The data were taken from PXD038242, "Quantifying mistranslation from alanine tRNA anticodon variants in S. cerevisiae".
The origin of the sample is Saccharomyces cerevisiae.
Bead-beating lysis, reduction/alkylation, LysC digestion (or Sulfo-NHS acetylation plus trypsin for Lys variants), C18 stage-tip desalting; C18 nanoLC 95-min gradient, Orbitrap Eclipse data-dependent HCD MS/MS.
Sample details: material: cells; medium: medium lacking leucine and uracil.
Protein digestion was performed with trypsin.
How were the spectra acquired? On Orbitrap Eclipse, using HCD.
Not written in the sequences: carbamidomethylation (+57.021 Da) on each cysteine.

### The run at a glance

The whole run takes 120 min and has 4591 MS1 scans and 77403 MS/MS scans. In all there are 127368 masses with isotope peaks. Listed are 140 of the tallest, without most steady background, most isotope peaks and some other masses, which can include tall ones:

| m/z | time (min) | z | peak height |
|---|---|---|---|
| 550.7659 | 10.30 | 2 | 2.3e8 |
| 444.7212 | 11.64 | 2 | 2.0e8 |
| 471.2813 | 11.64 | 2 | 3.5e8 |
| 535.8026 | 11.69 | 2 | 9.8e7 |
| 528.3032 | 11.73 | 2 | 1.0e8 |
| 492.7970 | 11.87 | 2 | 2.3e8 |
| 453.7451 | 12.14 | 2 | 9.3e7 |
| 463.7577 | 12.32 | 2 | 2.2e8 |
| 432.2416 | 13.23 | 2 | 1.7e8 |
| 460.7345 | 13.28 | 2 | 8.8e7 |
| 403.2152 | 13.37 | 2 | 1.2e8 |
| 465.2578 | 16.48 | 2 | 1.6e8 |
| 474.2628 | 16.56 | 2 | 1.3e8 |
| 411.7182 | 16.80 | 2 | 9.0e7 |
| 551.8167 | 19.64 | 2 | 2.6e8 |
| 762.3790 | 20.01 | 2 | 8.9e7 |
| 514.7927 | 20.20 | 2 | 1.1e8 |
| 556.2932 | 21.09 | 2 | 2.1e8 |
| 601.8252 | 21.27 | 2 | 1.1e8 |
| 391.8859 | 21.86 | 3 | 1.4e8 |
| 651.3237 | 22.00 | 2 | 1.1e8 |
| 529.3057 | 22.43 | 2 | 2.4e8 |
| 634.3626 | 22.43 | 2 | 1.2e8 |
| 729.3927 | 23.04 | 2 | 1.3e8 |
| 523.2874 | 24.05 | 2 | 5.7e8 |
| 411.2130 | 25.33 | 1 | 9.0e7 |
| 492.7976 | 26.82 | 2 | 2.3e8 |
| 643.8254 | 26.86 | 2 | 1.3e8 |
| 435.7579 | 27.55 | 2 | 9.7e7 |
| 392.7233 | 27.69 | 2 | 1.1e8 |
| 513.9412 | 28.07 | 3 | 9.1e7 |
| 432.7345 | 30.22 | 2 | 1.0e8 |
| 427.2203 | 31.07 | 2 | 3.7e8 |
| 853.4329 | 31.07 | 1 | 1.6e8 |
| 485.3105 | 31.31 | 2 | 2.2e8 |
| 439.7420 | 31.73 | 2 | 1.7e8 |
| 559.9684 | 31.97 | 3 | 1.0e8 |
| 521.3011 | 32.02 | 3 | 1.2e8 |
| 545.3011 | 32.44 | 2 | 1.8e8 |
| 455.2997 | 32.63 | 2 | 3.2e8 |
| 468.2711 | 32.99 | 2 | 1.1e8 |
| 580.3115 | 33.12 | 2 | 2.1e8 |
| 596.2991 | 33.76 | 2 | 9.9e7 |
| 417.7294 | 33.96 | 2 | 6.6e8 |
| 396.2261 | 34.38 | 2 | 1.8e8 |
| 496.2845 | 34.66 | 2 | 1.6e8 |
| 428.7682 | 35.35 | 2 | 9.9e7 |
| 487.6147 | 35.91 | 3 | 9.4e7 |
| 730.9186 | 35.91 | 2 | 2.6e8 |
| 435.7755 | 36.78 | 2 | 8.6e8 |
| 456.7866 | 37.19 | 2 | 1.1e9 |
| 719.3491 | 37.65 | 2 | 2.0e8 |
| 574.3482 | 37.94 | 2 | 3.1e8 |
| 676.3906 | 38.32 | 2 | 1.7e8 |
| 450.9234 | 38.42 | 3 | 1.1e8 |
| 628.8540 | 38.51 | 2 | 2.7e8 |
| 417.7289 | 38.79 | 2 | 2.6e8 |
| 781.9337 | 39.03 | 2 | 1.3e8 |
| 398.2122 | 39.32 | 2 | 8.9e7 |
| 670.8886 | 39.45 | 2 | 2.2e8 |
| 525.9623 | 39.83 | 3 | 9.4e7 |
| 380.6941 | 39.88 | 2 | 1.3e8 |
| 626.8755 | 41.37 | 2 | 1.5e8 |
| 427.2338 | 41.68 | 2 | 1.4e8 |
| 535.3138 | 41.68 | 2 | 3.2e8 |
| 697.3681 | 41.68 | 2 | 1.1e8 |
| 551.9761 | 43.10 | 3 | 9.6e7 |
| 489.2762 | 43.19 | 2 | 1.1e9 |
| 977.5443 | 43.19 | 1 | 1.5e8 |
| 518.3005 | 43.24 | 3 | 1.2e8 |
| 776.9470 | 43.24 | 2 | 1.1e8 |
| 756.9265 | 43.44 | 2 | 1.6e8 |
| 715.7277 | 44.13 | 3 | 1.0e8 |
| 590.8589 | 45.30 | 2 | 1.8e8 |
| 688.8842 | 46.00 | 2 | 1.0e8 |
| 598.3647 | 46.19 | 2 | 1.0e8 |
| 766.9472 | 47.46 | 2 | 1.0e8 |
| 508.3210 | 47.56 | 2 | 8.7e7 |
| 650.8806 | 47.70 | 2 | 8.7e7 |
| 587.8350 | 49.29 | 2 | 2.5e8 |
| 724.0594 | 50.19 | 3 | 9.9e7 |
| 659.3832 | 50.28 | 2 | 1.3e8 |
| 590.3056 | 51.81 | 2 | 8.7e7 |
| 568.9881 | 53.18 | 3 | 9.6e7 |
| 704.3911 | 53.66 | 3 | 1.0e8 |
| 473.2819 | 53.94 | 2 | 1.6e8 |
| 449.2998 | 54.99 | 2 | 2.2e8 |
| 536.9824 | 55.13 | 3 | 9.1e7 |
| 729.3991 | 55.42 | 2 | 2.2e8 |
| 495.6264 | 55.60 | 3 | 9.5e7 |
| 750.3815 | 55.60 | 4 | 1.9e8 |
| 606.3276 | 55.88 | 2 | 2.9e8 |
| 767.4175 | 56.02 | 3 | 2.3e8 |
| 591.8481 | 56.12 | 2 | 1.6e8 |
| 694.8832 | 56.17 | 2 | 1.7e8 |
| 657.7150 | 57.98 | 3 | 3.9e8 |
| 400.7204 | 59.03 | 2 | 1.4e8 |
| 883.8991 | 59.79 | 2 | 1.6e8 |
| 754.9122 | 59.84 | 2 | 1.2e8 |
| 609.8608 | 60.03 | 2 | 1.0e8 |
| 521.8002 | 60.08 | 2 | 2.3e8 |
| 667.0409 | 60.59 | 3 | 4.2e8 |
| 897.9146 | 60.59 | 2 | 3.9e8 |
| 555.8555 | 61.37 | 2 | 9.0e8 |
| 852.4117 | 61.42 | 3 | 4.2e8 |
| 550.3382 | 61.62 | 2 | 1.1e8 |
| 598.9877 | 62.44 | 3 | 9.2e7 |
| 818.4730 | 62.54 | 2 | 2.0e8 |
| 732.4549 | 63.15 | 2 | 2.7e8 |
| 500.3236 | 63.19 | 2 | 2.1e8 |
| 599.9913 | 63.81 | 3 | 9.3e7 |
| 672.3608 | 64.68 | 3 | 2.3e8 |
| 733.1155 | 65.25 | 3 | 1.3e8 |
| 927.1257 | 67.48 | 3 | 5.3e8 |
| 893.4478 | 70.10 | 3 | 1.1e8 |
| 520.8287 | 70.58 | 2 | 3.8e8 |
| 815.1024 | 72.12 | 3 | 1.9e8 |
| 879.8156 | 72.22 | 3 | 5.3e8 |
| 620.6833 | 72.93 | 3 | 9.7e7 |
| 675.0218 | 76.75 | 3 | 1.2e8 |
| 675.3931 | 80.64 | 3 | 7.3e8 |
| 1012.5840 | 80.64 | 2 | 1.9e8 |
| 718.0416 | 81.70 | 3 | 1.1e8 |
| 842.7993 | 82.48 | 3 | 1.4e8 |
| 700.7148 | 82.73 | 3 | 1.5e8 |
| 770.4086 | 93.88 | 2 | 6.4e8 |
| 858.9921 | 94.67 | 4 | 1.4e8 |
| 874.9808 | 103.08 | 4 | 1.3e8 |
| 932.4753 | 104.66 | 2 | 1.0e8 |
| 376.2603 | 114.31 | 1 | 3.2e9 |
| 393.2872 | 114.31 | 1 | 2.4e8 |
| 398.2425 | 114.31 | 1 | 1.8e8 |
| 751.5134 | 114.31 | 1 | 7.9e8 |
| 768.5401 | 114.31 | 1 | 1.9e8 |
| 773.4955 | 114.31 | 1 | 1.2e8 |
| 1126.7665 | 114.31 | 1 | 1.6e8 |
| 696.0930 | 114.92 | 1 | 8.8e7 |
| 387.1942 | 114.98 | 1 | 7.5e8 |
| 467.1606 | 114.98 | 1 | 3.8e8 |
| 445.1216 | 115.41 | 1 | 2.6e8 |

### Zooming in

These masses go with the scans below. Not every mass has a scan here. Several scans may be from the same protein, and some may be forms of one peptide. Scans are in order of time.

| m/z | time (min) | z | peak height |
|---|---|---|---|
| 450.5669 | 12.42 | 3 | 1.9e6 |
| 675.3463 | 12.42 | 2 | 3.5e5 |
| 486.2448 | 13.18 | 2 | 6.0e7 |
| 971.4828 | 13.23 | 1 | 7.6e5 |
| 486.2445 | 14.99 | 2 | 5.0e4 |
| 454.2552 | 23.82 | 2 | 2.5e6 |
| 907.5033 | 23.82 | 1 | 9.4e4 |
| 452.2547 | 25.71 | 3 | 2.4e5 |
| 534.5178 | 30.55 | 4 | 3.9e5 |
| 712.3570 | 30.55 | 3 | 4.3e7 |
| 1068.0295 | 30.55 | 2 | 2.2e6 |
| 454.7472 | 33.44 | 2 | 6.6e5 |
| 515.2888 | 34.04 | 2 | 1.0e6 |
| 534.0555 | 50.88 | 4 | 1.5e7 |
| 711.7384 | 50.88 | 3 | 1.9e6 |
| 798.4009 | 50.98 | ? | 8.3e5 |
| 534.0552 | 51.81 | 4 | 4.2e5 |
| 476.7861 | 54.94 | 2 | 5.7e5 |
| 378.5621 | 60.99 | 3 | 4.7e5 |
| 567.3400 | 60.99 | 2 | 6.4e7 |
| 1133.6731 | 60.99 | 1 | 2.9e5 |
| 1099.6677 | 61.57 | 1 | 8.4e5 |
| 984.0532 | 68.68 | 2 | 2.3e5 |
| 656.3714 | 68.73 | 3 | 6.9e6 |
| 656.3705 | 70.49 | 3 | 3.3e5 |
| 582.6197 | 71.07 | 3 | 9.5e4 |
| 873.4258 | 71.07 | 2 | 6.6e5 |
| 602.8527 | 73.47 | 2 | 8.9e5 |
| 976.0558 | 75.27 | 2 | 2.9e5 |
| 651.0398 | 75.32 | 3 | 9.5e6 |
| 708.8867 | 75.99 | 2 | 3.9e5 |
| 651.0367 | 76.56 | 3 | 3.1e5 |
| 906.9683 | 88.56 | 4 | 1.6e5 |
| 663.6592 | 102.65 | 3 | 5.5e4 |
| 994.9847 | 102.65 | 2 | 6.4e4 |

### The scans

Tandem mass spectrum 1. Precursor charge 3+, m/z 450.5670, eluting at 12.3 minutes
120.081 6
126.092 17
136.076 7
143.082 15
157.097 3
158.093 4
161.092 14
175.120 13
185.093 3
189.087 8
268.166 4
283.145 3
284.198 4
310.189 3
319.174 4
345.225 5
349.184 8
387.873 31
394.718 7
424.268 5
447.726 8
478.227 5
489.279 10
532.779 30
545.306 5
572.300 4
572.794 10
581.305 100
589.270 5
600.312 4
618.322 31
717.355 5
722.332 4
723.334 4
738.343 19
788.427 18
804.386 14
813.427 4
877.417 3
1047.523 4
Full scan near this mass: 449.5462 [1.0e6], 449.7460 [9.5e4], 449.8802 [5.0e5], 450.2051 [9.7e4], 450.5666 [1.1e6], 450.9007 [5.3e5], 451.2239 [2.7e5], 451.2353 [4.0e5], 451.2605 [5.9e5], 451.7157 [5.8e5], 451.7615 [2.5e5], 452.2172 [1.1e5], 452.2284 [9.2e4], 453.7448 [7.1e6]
Best hit: STPK(ac)RPYESSR [99%]
Ion assignments: 126.092 [K(ac)-NH3 immonium]; 136.076 [Y immonium]; 158.093 [y1-NH3]; 161.092 [a2]; 175.120 [y1]; 189.087 [b2]; 268.166 [int. PK(ac)]; 349.184 [y3]; 387.873 [y9(3+)]; 424.268 [int. PK(ac)R]; 447.726 [y7(2+)]; 478.227 [y4]; 532.779 [y8(2+)]; 572.300 [y9-H2O(2+)]; 572.794 [y9-NH3(2+)]; 581.305 [y9(2+)]; 738.343 [y6]; 813.427 [int. PK(ac)RPYE]; 877.417 [y7-NH3]; 1047.523 [y8-NH3]

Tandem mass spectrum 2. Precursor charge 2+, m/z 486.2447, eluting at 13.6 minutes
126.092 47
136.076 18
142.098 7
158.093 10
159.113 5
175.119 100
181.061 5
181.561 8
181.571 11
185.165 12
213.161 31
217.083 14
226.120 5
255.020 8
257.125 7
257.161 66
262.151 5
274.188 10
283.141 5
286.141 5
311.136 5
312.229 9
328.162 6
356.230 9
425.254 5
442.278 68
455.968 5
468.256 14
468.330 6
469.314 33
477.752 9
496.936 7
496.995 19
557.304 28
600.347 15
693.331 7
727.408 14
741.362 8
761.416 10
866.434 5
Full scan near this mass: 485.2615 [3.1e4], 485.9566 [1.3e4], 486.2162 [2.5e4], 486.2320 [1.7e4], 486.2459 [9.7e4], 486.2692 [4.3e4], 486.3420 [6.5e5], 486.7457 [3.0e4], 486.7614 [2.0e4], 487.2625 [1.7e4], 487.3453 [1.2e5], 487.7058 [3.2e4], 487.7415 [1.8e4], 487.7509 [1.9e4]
Best hit: DEK(ac)DPK(ac)R [90%]
Ion assignments: 126.092 [K(ac)-NH3 immonium]; 158.093 [y1-NH3]; 175.119 [y1]; 217.083 [a2]; 425.254 [y3-NH3]; 442.278 [y3]; 557.304 [y4]; 727.408 [y5]

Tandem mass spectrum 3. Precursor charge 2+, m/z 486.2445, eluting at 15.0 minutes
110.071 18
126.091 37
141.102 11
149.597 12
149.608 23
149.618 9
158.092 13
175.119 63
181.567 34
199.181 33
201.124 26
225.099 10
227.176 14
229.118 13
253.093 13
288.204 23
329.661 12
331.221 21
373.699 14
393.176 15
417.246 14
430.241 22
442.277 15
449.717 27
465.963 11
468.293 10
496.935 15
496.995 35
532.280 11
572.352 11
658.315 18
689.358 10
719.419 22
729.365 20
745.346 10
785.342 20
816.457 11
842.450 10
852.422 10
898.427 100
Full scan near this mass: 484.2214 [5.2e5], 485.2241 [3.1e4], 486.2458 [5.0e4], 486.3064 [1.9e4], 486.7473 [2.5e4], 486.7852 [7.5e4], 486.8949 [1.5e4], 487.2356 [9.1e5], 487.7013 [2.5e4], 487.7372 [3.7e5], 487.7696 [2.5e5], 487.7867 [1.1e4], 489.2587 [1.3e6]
Best hit: not identified

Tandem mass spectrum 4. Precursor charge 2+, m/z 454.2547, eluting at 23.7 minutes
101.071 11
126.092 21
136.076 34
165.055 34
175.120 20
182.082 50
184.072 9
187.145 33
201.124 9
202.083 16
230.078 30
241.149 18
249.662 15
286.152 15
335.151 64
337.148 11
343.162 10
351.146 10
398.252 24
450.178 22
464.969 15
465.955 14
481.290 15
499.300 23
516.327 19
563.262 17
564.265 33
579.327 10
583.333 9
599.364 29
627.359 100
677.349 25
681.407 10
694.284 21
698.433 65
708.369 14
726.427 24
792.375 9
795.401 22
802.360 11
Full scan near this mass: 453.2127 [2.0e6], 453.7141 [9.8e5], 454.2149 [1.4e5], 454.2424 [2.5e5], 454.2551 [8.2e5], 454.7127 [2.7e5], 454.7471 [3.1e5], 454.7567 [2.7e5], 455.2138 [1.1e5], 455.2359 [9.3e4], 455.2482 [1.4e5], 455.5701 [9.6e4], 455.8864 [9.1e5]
Best hit: RLQTQVY [95%]
Ion assignments: 101.071 [Q immonium]; 136.076 [Y immonium]; 182.082 [y1]; 241.149 [b4-H2O(2+)]; 398.252 [b3]; 481.290 [b4-H2O]; 499.300 [b4]; 599.364 [a5]; 627.359 [b5]; 698.433 [a6]; 726.427 [b6]

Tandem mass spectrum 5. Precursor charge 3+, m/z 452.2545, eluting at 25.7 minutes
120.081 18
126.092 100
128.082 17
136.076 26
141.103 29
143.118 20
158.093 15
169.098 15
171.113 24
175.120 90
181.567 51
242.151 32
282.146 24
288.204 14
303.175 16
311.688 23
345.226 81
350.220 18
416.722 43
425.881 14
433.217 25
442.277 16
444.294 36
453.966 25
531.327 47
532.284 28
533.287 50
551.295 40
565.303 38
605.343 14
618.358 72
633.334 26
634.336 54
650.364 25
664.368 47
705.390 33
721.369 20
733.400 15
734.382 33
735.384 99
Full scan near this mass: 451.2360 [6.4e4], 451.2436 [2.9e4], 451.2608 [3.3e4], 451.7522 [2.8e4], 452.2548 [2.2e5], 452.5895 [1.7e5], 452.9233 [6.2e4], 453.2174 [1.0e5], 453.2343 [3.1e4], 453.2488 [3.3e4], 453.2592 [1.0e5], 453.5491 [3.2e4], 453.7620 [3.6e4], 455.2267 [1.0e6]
Best hit: VLHSNVSSSVGIR [99%]
Ion assignments: 158.093 [y1-NH3]; 175.120 [y1]; 288.204 [y2]; 345.226 [y3]; 350.220 [b3]; 444.294 [y4]; 531.327 [y5]; 533.287 [b5-H2O]; 551.295 [b5]; 618.358 [y6]; 633.334 [b6-NH3]; 650.364 [b6]; 705.390 [y7]

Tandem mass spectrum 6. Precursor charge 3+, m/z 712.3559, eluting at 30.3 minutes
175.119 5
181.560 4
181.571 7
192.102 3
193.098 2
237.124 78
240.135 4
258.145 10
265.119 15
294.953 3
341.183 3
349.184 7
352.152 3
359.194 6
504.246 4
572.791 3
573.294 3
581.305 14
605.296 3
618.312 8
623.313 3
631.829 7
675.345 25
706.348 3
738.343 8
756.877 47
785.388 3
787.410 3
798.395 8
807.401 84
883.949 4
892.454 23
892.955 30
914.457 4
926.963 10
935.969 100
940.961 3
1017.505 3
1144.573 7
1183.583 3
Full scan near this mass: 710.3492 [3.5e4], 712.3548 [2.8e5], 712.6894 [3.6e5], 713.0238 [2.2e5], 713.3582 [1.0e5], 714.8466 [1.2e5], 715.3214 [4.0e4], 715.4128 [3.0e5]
Compared with scan 1, this peptide measures about 785.37 Da heavier. The peaks in common include that scan's y1, y3, y6 and y9(2+).
Best hit: TYSK(ac)TYSTPK(ac)RPYESSR [90%]
Ion assignments: 175.119 [y1]; 237.124 [a2]; 240.135 [int. SK(ac)-H2O]; 258.145 [int. SK(ac)]; 265.119 [b2]; 341.183 [int. SK(ac)T-H2O]; 349.184 [y3]; 352.152 [b3]; 359.194 [int. SK(ac)T]; 504.246 [b4-H2O]; 572.791 [y9-NH3(2+)]; 573.294 [y9-NH3(2+) 13C]; 581.305 [y9(2+)]; 605.296 [b5-H2O]; 631.829 [y10(2+)]; 675.345 [y11(2+)]; 706.348 [precursor-H2O(3+)]; 738.343 [y6]; 756.877 [y12(2+)]; 798.395 [y13-H2O(2+)]; 807.401 [y13(2+)]; 892.454 [y14(2+)]; 892.955 [y14(2+) 13C]; 926.963 [y15-H2O(2+)]; 935.969 [y15(2+)]; 1017.505 [y16(2+)]; 1144.573 [y9-NH3]

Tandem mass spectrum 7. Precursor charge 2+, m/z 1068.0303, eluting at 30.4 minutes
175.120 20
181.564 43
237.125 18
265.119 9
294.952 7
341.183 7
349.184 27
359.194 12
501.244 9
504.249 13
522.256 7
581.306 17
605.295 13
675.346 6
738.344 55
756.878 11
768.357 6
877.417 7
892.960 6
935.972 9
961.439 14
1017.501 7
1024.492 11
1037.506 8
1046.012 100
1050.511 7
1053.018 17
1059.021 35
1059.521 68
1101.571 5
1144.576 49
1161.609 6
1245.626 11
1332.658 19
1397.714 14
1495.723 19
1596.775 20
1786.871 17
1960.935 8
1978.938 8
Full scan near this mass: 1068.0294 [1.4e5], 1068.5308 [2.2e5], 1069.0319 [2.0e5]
Same neutral mass as scan 6, at another charge and at about the same time. The peaks in common include that scan's y1, y3, y6, y9(2+), y11(2+), y12(2+), y15(2+) and y16(2+).
Best hit: TYSK(ac)TYSTPK(ac)RPYESSR [90%]
Ion assignments: 175.120 [y1]; 237.125 [a2]; 265.119 [b2]; 341.183 [int. SK(ac)T-H2O]; 349.184 [y3]; 359.194 [int. SK(ac)T]; 504.249 [b4-H2O]; 522.256 [b4]; 581.306 [y9(2+)]; 605.295 [b5-H2O]; 675.346 [y11(2+)]; 738.344 [y6]; 756.878 [y12(2+)]; 768.357 [b6-H2O]; 877.417 [y7-NH3]; 935.972 [y15(2+)]; 1017.501 [y16(2+)]; 1059.021 [precursor-H2O(2+)]; 1059.521 [precursor-NH3(2+)]; 1144.576 [y9-NH3]; 1161.609 [y9]; 1245.626 [y10-NH3]; 1332.658 [y11-NH3]; 1397.714 [b11]; 1495.723 [y12-NH3]; 1596.775 [y13-NH3]; 1786.871 [b14]; 1960.935 [b16]

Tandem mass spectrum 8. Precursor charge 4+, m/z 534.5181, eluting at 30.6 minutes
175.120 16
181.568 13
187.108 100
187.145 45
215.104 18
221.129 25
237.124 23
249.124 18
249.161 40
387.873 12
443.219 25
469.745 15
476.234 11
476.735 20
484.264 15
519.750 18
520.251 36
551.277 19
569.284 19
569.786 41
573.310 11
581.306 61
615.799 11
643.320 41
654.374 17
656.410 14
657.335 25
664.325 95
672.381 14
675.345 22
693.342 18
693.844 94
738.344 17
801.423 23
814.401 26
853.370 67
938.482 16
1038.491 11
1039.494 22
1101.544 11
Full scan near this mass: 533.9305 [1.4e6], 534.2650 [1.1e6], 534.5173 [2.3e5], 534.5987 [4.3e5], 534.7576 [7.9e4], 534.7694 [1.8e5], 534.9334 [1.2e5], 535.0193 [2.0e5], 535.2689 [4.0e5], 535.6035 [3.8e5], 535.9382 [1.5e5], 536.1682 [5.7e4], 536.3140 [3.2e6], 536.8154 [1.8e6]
Best hit: TYSK(ac)TYSTPK(ac)RPYESSR [35%]; else something else [65%]
Ion assignments: 175.120 [y1]; 237.124 [a2]; 387.873 [y9(3+)]; 581.306 [y9(2+)]; 675.345 [y11(2+)]; 738.344 [y6]

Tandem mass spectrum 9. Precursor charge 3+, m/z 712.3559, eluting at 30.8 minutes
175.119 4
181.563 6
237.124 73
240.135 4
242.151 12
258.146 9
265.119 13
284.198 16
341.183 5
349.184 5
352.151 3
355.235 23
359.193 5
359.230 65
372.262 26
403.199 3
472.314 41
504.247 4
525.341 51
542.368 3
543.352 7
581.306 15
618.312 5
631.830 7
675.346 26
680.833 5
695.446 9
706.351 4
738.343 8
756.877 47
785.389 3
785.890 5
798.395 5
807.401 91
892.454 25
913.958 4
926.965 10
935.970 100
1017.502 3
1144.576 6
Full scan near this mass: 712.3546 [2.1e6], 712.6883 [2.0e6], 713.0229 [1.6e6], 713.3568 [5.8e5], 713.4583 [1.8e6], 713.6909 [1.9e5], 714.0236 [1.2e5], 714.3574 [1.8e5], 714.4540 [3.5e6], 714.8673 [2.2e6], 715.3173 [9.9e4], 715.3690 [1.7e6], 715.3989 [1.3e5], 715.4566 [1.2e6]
The same precursor as scan 6. Shared peaks include that scan's y9(2+), y10(2+), y11(2+), y12(2+), y13(2+), y14(2+), y15(2+) and y16(2+).
Best hit: TYSK(ac)TYSTPK(ac)RPYESSR [90%]
Ion assignments: 175.119 [y1]; 237.124 [a2]; 240.135 [int. SK(ac)-H2O]; 258.146 [int. SK(ac)]; 265.119 [b2]; 341.183 [int. SK(ac)T-H2O]; 349.184 [y3]; 352.151 [b3]; 359.193 [int. SK(ac)T]; 504.247 [b4-H2O]; 581.306 [y9(2+)]; 631.830 [y10(2+)]; 675.346 [y11(2+)]; 706.351 [precursor-H2O(3+)]; 738.343 [y6]; 756.877 [y12(2+)]; 798.395 [y13-H2O(2+)]; 807.401 [y13(2+)]; 892.454 [y14(2+)]; 926.965 [y15-H2O(2+)]; 935.970 [y15(2+)]; 1017.502 [y16(2+)]; 1144.576 [y9-NH3]

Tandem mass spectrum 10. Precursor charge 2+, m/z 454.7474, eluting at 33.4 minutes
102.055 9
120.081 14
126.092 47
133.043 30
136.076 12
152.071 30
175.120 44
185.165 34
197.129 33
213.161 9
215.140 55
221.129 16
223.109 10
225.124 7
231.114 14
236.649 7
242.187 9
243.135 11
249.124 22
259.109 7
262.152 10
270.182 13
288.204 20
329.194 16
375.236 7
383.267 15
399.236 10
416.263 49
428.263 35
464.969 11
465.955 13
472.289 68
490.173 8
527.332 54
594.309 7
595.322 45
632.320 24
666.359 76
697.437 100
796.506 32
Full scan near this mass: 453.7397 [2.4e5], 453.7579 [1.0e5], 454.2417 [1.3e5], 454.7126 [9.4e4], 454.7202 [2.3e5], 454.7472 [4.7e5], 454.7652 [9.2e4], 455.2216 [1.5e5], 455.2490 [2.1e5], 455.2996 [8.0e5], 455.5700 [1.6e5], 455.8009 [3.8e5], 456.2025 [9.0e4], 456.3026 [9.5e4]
Best hit: LTDFGLSR [90%]
Ion assignments: 120.081 [F immonium]; 175.120 [y1]; 197.129 [b2-H2O]; 215.140 [b2]; 262.152 [y2]; 375.236 [y3]

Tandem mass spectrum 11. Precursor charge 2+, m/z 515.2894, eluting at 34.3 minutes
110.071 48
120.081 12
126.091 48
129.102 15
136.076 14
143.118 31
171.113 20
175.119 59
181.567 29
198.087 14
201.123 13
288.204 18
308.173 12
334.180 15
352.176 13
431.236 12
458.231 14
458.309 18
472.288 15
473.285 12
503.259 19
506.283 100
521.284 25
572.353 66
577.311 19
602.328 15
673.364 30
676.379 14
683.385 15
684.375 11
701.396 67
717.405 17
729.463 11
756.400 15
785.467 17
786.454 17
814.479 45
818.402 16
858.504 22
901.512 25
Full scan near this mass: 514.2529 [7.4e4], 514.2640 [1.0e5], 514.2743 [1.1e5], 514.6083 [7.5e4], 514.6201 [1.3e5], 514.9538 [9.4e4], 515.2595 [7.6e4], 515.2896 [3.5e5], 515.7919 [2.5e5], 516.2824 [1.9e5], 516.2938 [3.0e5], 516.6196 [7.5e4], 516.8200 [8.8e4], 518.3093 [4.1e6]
Best hit: QSLENK(ac)LR [99%]
Ion assignments: 126.091 [K(ac)-NH3 immonium]; 143.118 [K(ac) immonium]; 175.119 [y1]; 198.087 [b2-H2O]; 201.123 [int. SL]; 288.204 [y2]; 458.309 [y3]; 506.283 [precursor-H2O(2+)]; 572.353 [y4]; 683.385 [y5-H2O]; 684.375 [y5-NH3]; 701.396 [y5]; 814.479 [y6]; 901.512 [y7]

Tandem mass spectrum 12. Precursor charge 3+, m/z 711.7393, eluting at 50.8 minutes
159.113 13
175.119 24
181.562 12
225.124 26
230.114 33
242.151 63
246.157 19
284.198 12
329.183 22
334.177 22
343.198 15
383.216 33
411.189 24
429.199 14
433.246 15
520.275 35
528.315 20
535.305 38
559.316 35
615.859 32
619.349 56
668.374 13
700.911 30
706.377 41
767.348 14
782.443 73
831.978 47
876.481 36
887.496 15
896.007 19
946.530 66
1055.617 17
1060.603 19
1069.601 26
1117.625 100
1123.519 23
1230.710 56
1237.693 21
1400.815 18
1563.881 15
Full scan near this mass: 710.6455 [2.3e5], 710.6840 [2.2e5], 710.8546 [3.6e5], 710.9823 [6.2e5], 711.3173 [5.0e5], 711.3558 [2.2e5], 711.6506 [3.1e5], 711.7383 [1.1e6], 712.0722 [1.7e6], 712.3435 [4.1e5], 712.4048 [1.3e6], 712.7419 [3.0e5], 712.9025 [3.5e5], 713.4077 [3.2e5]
Best hit: LQTQVYK(ac)LGLAK(ac)SVHHAR [90%]
Ion assignments: 175.119 [y1]; 225.124 [b2-NH3]; 230.114 [int. QT]; 242.151 [b2]; 246.157 [y2]; 284.198 [int. K(ac)L]; 329.183 [int. TQV]; 334.177 [int. YK(ac)]; 343.198 [b3]; 383.216 [y3]; 433.246 [int. VYK(ac)]; 520.275 [y4]; 559.316 [y10(2+)]; 615.859 [y11(2+)]; 619.349 [y5]; 700.911 [y12(2+)]; 706.377 [y6]; 782.443 [y13(2+)]; 831.978 [y14(2+)]; 876.481 [y7]; 887.496 [y15-NH3(2+)]; 896.007 [y15(2+)]; 946.530 [y16(2+)]; 1060.603 [y9]; 1117.625 [y10]; 1230.710 [y11]; 1400.815 [y12]; 1563.881 [y13]

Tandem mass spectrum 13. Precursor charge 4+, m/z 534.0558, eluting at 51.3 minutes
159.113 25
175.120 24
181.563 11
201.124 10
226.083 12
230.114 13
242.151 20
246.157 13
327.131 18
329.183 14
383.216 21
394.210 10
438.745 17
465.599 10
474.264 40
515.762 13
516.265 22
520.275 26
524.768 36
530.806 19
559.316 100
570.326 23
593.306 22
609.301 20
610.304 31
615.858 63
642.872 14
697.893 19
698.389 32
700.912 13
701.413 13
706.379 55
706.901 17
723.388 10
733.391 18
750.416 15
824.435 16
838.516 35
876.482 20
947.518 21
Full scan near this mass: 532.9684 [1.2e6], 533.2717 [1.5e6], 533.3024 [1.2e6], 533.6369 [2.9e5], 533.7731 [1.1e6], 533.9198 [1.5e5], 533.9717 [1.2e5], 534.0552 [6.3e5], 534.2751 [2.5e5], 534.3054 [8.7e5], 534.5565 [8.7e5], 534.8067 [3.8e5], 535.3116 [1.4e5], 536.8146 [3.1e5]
The same neutral mass as scan 12, in a different charge state and at about the same time. The peaks in common include scan 12's y2, y3, y4, y6, y7, y10(2+), y11(2+) and y12(2+).
Best hit: LQTQVYK(ac)LGLAK(ac)SVHHAR [90%]
Ion assignments: 175.120 [y1]; 230.114 [int. QT]; 242.151 [b2]; 246.157 [y2]; 329.183 [int. TQV]; 383.216 [y3]; 438.745 [y7(2+)]; 474.264 [y8(2+)]; 520.275 [y4]; 530.806 [y9(2+)]; 559.316 [y10(2+)]; 570.326 [b5]; 615.858 [y11(2+)]; 700.912 [y12(2+)]; 701.413 [y12(2+) 13C]; 706.379 [y6]; 733.391 [b6]; 876.482 [y7]; 947.518 [y8]

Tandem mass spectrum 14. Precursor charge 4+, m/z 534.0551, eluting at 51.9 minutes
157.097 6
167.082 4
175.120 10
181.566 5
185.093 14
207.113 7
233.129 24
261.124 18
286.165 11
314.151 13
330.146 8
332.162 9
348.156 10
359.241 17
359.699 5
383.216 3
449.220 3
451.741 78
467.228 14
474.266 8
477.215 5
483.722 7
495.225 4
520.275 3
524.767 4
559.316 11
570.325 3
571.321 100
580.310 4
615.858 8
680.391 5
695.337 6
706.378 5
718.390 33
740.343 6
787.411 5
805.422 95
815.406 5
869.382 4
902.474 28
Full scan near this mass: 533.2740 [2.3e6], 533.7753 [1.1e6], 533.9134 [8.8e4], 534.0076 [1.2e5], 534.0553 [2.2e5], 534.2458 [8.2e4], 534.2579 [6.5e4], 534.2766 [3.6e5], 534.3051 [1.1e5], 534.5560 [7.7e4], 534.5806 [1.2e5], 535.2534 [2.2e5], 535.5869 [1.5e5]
Best hit: LQTQVYK(ac)LGLAK(ac)SVHHAR [40%]; else something else [60%]
Ion assignments: 175.120 [y1]; 383.216 [y3]; 474.266 [y8(2+)]; 520.275 [y4]; 559.316 [y10(2+)]; 570.325 [b5]; 615.858 [y11(2+)]; 706.378 [y6]

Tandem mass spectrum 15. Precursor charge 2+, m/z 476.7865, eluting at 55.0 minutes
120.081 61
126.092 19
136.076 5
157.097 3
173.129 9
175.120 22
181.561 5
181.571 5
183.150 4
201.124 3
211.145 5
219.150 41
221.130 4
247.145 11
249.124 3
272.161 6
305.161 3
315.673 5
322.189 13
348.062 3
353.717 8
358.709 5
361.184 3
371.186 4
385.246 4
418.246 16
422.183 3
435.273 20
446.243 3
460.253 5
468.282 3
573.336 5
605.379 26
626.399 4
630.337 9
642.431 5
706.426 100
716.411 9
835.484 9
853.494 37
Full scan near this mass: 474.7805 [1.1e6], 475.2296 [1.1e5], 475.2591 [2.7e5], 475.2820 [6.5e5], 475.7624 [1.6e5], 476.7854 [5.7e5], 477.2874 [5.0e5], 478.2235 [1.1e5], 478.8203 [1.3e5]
Best hit: VFTK(ac)IFR [99%]
Ion assignments: 120.081 [F immonium]; 126.092 [K(ac)-NH3 immonium]; 175.120 [y1]; 219.150 [a2]; 221.130 [int. FT-CO]; 247.145 [b2]; 249.124 [int. FT]; 272.161 [int. TK(ac)]; 305.161 [y2-NH3]; 322.189 [y2]; 353.717 [y5(2+)]; 385.246 [int. TK(ac)I]; 418.246 [y3-NH3]; 435.273 [y3]; 605.379 [y4]; 706.426 [y5]; 835.484 [y6-H2O]; 853.494 [y6]

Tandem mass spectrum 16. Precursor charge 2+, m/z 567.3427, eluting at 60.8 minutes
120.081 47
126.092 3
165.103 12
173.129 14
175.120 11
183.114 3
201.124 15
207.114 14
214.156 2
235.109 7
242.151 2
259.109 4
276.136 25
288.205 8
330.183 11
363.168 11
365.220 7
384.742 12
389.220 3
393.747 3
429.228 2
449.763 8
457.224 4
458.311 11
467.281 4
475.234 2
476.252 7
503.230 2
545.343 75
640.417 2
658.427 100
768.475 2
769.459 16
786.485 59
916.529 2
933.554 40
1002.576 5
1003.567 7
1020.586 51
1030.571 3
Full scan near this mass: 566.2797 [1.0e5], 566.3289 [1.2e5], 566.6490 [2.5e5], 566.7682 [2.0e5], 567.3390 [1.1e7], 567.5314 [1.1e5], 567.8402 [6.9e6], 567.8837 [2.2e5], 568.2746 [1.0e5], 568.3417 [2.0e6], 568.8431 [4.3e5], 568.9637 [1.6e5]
Best hit: ISFQLSK(ac)IR [99%]
Ion assignments: 120.081 [F immonium]; 126.092 [K(ac)-NH3 immonium]; 173.129 [a2]; 175.120 [y1]; 183.114 [b2-H2O]; 201.124 [b2]; 207.114 [int. SF-CO]; 214.156 [int. QL-CO]; 235.109 [int. SF]; 242.151 [int. QL]; 276.136 [int. FQ]; 288.205 [y2]; 330.183 [b3-H2O]; 363.168 [int. SFQ]; 384.742 [y6-H2O(2+)]; 389.220 [int. FQL]; 393.747 [y6(2+)]; 458.311 [y3]; 467.281 [y7(2+)]; 476.252 [b4]; 545.343 [y4]; 640.417 [y5-H2O]; 658.427 [y5]; 768.475 [y6-H2O]; 769.459 [y6-NH3]; 786.485 [y6]; 916.529 [y7-NH3]; 933.554 [y7]; 1002.576 [y8-H2O]; 1003.567 [y8-NH3]; 1020.586 [y8]

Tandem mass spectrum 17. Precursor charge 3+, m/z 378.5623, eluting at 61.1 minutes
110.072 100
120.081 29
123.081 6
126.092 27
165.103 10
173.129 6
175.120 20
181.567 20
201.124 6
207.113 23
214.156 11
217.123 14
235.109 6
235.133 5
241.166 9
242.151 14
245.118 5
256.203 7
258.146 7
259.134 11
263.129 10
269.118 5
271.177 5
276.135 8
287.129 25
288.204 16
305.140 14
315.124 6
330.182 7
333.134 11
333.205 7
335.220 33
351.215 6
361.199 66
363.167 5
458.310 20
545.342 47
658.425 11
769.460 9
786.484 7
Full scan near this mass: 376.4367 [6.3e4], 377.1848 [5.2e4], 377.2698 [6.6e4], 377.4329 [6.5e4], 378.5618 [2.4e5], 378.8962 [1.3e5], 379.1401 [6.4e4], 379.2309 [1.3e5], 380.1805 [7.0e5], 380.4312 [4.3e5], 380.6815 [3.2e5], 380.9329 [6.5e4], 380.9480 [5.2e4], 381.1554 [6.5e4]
Same neutral mass as scan 16, at another charge and at about the same time. Shared peaks include that scan's b2, y1, y2, y3, y4, y5 and y6.
Best hit: ISFQLSK(ac)IR [99%]
Ion assignments: 120.081 [F immonium]; 126.092 [K(ac)-NH3 immonium]; 173.129 [a2]; 175.120 [y1]; 201.124 [b2]; 271.177 [y2-NH3]; 288.204 [y2]; 330.182 [b3-H2O]; 363.167 [int. SFQ]; 458.310 [y3]; 545.342 [y4]; 658.425 [y5]; 769.460 [y6-NH3]; 786.484 [y6]

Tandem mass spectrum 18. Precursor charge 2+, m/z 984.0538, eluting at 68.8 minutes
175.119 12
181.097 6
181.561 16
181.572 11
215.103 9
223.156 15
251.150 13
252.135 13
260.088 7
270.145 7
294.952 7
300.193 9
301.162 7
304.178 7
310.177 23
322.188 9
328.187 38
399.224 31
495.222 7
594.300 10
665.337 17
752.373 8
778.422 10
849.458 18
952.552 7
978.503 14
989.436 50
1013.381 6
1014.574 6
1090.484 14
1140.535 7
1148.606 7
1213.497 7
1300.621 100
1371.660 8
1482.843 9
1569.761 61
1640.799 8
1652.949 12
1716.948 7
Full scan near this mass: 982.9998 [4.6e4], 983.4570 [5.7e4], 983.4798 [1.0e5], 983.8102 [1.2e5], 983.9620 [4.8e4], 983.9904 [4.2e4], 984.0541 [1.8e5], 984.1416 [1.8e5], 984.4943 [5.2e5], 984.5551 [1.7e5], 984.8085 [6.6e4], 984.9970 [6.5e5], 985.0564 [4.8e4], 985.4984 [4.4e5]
Best hit: HIAVGK(ac)QIVNIPSFM(ox)VR [90%]
Ion assignments: 175.119 [y1]; 223.156 [a2]; 251.150 [b2]; 304.178 [b3-H2O]; 322.188 [b3]; 752.373 [y6]; 1014.574 [y9-CH4SO]; 1482.843 [y13-CH4SO]; 1652.949 [y15-CH4SO]; 1716.948 [y15]

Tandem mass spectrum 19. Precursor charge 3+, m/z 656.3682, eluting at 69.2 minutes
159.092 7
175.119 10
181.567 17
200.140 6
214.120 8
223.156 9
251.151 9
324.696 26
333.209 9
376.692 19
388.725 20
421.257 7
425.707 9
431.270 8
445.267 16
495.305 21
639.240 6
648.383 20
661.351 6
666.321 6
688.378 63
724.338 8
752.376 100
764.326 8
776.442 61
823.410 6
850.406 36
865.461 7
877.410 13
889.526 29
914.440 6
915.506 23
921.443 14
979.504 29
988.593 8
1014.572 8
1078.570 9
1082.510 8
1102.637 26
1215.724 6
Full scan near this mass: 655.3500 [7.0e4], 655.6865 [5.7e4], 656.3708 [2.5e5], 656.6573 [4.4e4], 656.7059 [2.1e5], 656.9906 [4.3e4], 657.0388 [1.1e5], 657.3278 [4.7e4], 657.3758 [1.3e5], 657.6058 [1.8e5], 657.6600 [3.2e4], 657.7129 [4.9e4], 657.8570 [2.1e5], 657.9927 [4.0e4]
Same neutral mass as scan 18, at another charge and at about the same time. Recurring here: scan 18's b2, y1 and y6.
Best hit: HIAVGK(ac)QIVNIPSFM(ox)VR [99%]
Ion assignments: 175.119 [y1]; 214.120 [int. VN]; 223.156 [a2]; 251.151 [b2]; 324.696 [b6(2+)]; 376.692 [y6(2+)]; 388.725 [b7(2+)]; 421.257 [b4]; 445.267 [b8(2+)]; 648.383 [b6]; 688.378 [y6-CH4SO]; 752.376 [y6]; 776.442 [b7]; 865.461 [y7]; 889.526 [b8]; 915.506 [y8-CH4SO]; 979.504 [y8]; 988.593 [b9]; 1014.572 [y9-CH4SO]; 1078.570 [y9]; 1102.637 [b10]; 1215.724 [b11]

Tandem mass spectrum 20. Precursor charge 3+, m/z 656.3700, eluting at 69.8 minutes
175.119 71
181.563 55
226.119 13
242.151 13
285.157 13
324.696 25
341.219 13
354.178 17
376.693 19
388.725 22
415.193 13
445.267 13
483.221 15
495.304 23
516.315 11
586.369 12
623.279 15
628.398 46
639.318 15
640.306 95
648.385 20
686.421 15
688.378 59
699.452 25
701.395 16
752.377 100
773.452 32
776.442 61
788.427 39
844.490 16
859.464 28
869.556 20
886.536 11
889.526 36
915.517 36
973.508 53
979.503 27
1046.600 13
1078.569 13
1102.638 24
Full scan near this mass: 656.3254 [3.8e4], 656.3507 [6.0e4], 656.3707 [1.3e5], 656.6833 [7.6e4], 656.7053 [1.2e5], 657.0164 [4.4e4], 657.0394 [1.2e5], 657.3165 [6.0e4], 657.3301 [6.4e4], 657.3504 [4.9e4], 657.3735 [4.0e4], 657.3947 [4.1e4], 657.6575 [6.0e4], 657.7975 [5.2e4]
The same precursor as scan 19. Recurring here: that scan's b8, b8(2+), b10, y1, y6, y6(2+), y8 and y9.
Best hit: HIAVGK(ac)QIVNIPSFM(ox)VR [98%]
Ion assignments: 175.119 [y1]; 242.151 [int. QI]; 324.696 [b6(2+)]; 341.219 [int. QIV]; 376.693 [y6(2+)]; 388.725 [b7(2+)]; 445.267 [b8(2+)]; 648.385 [b6]; 688.378 [y6-CH4SO]; 752.377 [y6]; 776.442 [b7]; 889.526 [b8]; 915.517 [y16(2+)]; 979.503 [y8]; 1078.569 [y9]; 1102.638 [b10]

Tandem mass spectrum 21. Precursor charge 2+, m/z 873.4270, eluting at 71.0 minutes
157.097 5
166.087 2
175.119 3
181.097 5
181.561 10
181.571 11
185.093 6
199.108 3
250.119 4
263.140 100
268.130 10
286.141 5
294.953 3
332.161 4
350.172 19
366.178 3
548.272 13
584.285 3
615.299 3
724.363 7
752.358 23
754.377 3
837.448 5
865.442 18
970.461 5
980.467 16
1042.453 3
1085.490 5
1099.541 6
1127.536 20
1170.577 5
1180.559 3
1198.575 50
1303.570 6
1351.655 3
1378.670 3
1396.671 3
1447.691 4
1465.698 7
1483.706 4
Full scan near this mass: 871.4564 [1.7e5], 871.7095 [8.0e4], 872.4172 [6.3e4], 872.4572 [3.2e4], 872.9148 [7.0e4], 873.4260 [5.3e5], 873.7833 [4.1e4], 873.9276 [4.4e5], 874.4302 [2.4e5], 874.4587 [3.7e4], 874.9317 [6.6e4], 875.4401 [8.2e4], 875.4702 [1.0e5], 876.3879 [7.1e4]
Best hit: LDSEK(ac)HIDFAPTSPF [98%]
Ion assignments: 157.097 [int. SP-CO]; 166.087 [y1]; 181.097 [int. PT-H2O]; 185.093 [int. SP]; 199.108 [int. PT]; 263.140 [y2]; 268.130 [int. PTS-H2O]; 286.141 [int. PTS]; 332.161 [y3-H2O]; 350.172 [y3]; 366.178 [int. HID]; 548.272 [y5]; 615.299 [b5]; 724.363 [a6]; 752.358 [b6]; 837.448 [a7]; 865.442 [b7]; 980.467 [b8]; 1099.541 [a9]; 1127.536 [b9]; 1170.577 [a10]; 1180.559 [b10-H2O]; 1198.575 [b10]; 1378.670 [b12-H2O]; 1396.671 [b12]; 1465.698 [b13-H2O]; 1483.706 [b13]

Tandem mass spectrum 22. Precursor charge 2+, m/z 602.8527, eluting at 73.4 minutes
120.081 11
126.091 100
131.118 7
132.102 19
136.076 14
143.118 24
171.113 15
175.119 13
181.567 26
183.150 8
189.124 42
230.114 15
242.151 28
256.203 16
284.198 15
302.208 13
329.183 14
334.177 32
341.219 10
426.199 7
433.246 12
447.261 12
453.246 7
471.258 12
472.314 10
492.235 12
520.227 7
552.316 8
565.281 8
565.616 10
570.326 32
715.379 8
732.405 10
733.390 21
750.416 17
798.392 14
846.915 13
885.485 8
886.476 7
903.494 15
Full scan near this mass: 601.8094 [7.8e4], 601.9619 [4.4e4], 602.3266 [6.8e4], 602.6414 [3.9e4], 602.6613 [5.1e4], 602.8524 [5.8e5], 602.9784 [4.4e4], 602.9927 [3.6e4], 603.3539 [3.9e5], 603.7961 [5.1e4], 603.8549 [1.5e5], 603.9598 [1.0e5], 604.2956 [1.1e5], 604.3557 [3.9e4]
Against scan 13, the neutral mass is about 928.50 Da lighter. Shared peaks include that scan's b2, b5 and b6.
Best hit: LQTQVYK(ac)LGL [99%]
Ion assignments: 126.091 [K(ac)-NH3 immonium]; 132.102 [y1]; 136.076 [Y immonium]; 143.118 [K(ac) immonium]; 171.113 [y2-H2O]; 189.124 [y2]; 242.151 [b2]; 284.198 [y3-H2O]; 302.208 [y3]; 329.183 [int. TQV]; 341.219 [int. K(ac)LG]; 433.246 [int. VYK(ac)]; 447.261 [int. YK(ac)L]; 453.246 [b4-H2O]; 471.258 [b4]; 472.314 [y4]; 552.316 [b5-H2O]; 570.326 [b5]; 715.379 [b6-H2O]; 733.390 [b6]; 885.485 [b7-H2O]; 886.476 [b7-NH3]; 903.494 [b7]

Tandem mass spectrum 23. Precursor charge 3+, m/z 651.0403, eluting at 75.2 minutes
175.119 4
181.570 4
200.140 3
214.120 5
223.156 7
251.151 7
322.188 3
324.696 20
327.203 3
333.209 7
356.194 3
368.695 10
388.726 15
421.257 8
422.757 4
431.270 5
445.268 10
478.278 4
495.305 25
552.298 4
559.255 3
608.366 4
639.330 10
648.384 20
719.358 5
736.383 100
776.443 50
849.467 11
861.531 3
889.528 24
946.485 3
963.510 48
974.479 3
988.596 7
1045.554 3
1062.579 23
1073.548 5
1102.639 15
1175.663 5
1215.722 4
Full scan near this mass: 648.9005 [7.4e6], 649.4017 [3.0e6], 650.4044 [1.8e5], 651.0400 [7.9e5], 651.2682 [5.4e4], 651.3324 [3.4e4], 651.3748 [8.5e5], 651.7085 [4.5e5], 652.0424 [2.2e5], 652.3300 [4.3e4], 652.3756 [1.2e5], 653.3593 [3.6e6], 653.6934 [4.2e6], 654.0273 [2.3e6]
Relative to scan 19, the neutral mass is about 15.98 Da lighter. The peaks in common include scan 19's b7, b7(2+), b8, b8(2+), b9, b10, b11 and y1. Moved by the same mass, divided by the ion's charge: that scan's y6 to 736.383, y6(2+) to 368.695, y7 to 849.467, y8 to 963.510, y9 to 1062.579.
Best hit: HIAVGK(ac)QIVNIPSFMVR [99%]
Ion assignments: 175.119 [y1]; 214.120 [int. VN]; 223.156 [a2]; 251.151 [b2]; 322.188 [b3]; 324.696 [b6(2+)]; 327.203 [int. VGK(ac)]; 356.194 [int. GK(ac)Q]; 368.695 [y6(2+)]; 388.726 [b7(2+)]; 421.257 [b4]; 445.268 [b8(2+)]; 478.278 [b5]; 552.298 [y4]; 608.366 [b11(2+)]; 639.330 [y5]; 648.384 [b6]; 719.358 [y6-NH3]; 736.383 [y6]; 776.443 [b7]; 849.467 [y7]; 861.531 [a8]; 889.528 [b8]; 946.485 [y8-NH3]; 963.510 [y8]; 988.596 [b9]; 1045.554 [y9-NH3]; 1062.579 [y9]; 1102.639 [b10]; 1175.663 [y10]; 1215.722 [b11]

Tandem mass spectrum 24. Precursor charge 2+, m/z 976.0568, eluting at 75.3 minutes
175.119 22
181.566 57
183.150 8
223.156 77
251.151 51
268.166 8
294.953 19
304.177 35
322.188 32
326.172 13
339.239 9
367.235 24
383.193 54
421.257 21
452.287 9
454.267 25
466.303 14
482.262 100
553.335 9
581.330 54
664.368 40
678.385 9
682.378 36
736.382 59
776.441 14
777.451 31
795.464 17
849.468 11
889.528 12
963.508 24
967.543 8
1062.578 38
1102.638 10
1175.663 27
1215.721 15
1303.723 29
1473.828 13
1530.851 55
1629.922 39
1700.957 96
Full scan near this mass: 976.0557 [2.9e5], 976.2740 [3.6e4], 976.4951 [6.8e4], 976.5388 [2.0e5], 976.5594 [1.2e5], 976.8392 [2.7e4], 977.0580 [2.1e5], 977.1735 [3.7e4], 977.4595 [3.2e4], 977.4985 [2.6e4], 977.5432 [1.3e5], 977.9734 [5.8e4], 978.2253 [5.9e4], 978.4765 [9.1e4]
Same neutral mass as scan 23, in a different charge state and at about the same time. Recurring here: scan 23's b10, b11, y1, y6, y7, y8, y9 and y10.
Best hit: HIAVGK(ac)QIVNIPSFMVR [99%]
Ion assignments: 175.119 [y1]; 223.156 [a2]; 251.151 [b2]; 304.177 [b3-H2O]; 322.188 [b3]; 421.257 [b4]; 482.262 [y8(2+)]; 736.382 [y6]; 776.441 [b7]; 849.468 [y7]; 889.528 [b8]; 963.508 [y8]; 967.543 [precursor-NH3(2+)]; 1062.578 [y9]; 1102.638 [b10]; 1175.663 [y10]; 1215.721 [b11]; 1303.723 [y11]; 1473.828 [y12]; 1530.851 [y13]; 1629.922 [y14]; 1700.957 [y15]

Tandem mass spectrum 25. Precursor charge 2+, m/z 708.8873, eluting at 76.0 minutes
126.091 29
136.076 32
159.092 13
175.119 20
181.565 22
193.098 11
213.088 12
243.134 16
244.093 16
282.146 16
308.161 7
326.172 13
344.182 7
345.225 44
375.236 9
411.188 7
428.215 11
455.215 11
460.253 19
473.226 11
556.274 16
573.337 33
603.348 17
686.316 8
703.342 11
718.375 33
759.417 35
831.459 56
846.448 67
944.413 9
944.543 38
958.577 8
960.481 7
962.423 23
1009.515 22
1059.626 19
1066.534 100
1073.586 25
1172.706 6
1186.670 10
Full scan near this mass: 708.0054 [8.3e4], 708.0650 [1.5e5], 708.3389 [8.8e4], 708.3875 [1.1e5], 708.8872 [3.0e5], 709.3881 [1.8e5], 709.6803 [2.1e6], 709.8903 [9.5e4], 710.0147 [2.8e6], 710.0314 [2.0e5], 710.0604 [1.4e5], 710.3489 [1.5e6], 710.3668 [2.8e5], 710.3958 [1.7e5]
Best hit: ETLEIIDLDLSR [99%]
Ion assignments: 175.119 [y1]; 213.088 [b2-H2O]; 326.172 [b3-H2O]; 344.182 [b3]; 375.236 [y3]; 455.215 [b4-H2O]; 473.226 [b4]; 603.348 [y5]; 718.375 [y6]; 831.459 [y7]; 944.543 [y8]; 1073.586 [y9]; 1186.670 [y10]

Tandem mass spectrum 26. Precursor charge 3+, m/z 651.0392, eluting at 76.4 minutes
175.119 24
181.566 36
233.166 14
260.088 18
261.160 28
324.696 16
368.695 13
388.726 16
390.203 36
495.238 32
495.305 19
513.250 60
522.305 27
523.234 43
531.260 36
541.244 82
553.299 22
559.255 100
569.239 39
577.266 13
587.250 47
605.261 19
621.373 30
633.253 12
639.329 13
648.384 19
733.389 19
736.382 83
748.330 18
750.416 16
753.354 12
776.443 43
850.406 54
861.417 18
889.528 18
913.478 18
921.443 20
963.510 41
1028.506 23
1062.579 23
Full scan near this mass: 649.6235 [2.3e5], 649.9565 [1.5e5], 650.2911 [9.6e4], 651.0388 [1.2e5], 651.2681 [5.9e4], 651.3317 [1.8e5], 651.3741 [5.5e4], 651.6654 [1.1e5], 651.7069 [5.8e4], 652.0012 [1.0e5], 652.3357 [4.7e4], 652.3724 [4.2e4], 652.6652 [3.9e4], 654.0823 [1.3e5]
Same neutral mass as scan 24, in a different charge state. Recurring here: scan 24's b7, b8, y1, y6, y8 and y9.
Best hit: HIAVGK(ac)QIVNIPSFMVR [90%]
Ion assignments: 175.119 [y1]; 324.696 [b6(2+)]; 368.695 [y6(2+)]; 388.726 [b7(2+)]; 639.329 [y5]; 648.384 [b6]; 736.382 [y6]; 776.443 [b7]; 889.528 [b8]; 963.510 [y8]; 1062.579 [y9]

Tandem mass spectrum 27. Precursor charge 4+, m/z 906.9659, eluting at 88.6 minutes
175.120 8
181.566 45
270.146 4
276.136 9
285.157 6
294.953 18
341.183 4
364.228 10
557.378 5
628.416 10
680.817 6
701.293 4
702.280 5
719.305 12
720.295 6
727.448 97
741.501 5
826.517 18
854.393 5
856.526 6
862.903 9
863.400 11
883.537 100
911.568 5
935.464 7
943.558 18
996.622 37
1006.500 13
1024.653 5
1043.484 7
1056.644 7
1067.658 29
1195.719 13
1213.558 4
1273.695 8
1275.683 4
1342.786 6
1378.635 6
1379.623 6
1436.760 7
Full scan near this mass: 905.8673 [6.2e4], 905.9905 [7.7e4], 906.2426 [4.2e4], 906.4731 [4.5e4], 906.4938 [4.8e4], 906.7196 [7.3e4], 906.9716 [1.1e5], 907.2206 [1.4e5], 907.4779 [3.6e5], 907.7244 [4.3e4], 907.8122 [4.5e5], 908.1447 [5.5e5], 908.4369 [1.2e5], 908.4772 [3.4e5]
Best hit: no reliable match

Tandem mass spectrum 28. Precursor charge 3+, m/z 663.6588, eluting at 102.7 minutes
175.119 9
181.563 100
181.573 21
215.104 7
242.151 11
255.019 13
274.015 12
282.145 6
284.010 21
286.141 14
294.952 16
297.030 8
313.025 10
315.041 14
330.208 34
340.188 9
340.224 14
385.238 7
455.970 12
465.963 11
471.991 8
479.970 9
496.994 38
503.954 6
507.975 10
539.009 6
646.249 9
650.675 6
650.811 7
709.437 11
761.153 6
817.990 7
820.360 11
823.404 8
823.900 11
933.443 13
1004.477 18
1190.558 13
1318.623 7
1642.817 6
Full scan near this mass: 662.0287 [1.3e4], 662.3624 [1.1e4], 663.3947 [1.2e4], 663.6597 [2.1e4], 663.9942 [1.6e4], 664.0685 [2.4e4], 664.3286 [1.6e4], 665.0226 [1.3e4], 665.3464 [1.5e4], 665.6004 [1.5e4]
Best hit: (ac)-MK(ac)DVLQWAIDHYETR [98%]
Ion assignments: 175.119 [y1]; 650.811 [y10-H2O(2+)]; 820.360 [y6]; 823.404 [y13(2+)]; 823.900 [y13(2+) 13C]; 933.443 [y7]; 1004.477 [y8]; 1190.558 [y9]; 1318.623 [y10]

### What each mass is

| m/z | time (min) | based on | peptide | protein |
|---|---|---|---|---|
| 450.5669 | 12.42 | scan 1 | STPK(ac)RPYESSR | RPS9A (or a close relative) |
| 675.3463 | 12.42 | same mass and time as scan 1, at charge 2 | STPK(ac)RPYESSR | RPS9A (or a close relative) |
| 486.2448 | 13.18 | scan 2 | DEK(ac)DPK(ac)R | RPS9A (or a close relative) |
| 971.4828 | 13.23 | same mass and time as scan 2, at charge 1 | DEK(ac)DPK(ac)R | RPS9A (or a close relative) |
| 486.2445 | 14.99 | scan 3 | unassigned | - |
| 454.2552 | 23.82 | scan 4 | RLQTQVY | RPS9A (or a close relative) |
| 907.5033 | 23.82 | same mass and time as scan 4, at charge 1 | RLQTQVY | RPS9A (or a close relative) |
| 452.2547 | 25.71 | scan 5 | VLHSNVSSSVGIR | GYP6 |
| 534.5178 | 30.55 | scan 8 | TYSK(ac)TYSTPK(ac)RPYESSR (only a guess) | RPS9A (or a close relative), if the peptide is right |
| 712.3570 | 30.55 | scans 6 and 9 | TYSK(ac)TYSTPK(ac)RPYESSR | RPS9A (or a close relative) |
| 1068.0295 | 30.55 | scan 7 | TYSK(ac)TYSTPK(ac)RPYESSR | RPS9A (or a close relative) |
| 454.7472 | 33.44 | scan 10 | LTDFGLSR | RIM15 |
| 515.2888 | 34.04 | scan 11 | QSLENK(ac)LR | GYP6 |
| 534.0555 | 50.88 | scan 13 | LQTQVYK(ac)LGLAK(ac)SVHHAR | RPS9A (or a close relative) |
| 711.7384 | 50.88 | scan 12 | LQTQVYK(ac)LGLAK(ac)SVHHAR | RPS9A (or a close relative) |
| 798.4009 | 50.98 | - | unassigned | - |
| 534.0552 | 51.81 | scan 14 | LQTQVYK(ac)LGLAK(ac)SVHHAR (only a guess) | RPS9A (or a close relative), if the peptide is right |
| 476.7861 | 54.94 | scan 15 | VFTK(ac)IFR | GYP6 |
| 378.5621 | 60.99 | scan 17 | ISFQLSK(ac)IR | RPS9A (or a close relative) |
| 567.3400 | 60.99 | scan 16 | ISFQLSK(ac)IR | RPS9A (or a close relative) |
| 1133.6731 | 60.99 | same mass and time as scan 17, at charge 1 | ISFQLSK(ac)IR | RPS9A (or a close relative) |
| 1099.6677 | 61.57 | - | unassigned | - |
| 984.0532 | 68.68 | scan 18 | HIAVGK(ac)QIVNIPSFM(ox)VR | RPS9A (or a close relative) |
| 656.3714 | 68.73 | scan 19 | HIAVGK(ac)QIVNIPSFM(ox)VR | RPS9A (or a close relative) |
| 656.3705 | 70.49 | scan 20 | HIAVGK(ac)QIVNIPSFM(ox)VR | RPS9A (or a close relative) |
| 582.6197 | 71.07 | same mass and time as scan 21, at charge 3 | LDSEK(ac)HIDFAPTSPF | RPS9A (or a close relative) |
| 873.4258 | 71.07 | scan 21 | LDSEK(ac)HIDFAPTSPF | RPS9A (or a close relative) |
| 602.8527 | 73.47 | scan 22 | LQTQVYK(ac)LGL | RPS9A (or a close relative) |
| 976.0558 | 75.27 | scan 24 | HIAVGK(ac)QIVNIPSFMVR | RPS9A (or a close relative) |
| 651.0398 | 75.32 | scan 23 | HIAVGK(ac)QIVNIPSFMVR | RPS9A (or a close relative) |
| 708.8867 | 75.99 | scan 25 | ETLEIIDLDLSR | GYP6 |
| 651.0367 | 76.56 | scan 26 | HIAVGK(ac)QIVNIPSFMVR | RPS9A (or a close relative) |
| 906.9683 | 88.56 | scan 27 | unassigned | - |
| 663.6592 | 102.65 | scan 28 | (ac)-MK(ac)DVLQWAIDHYETR | GYP6 |
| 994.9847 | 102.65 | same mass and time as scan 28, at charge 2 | (ac)-MK(ac)DVLQWAIDHYETR | GYP6 |

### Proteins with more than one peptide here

- Scans 1, 2, 4, 6, 7, 9, 12, 13, 16, 17, 18, 19, 20, 21, 22, 23, 24 and 26: 9 peptides of Small ribosomal subunit protein uS4A (RPS9A, O13516). These scans cover residues 7-23, 45-53, 63-69, 108-126 and 133-164 of its 197 residues. Each could also come from a close relative. Scans 8 and 14 may belong here too.
- Scans 5, 11, 15, 25 and 28: 5 peptides of GTPase-activating protein GYP6 (GYP6, P32806). These scans cover residues 1-15, 95-107, 144-155, 246-252 and 435-442 of its 458 residues.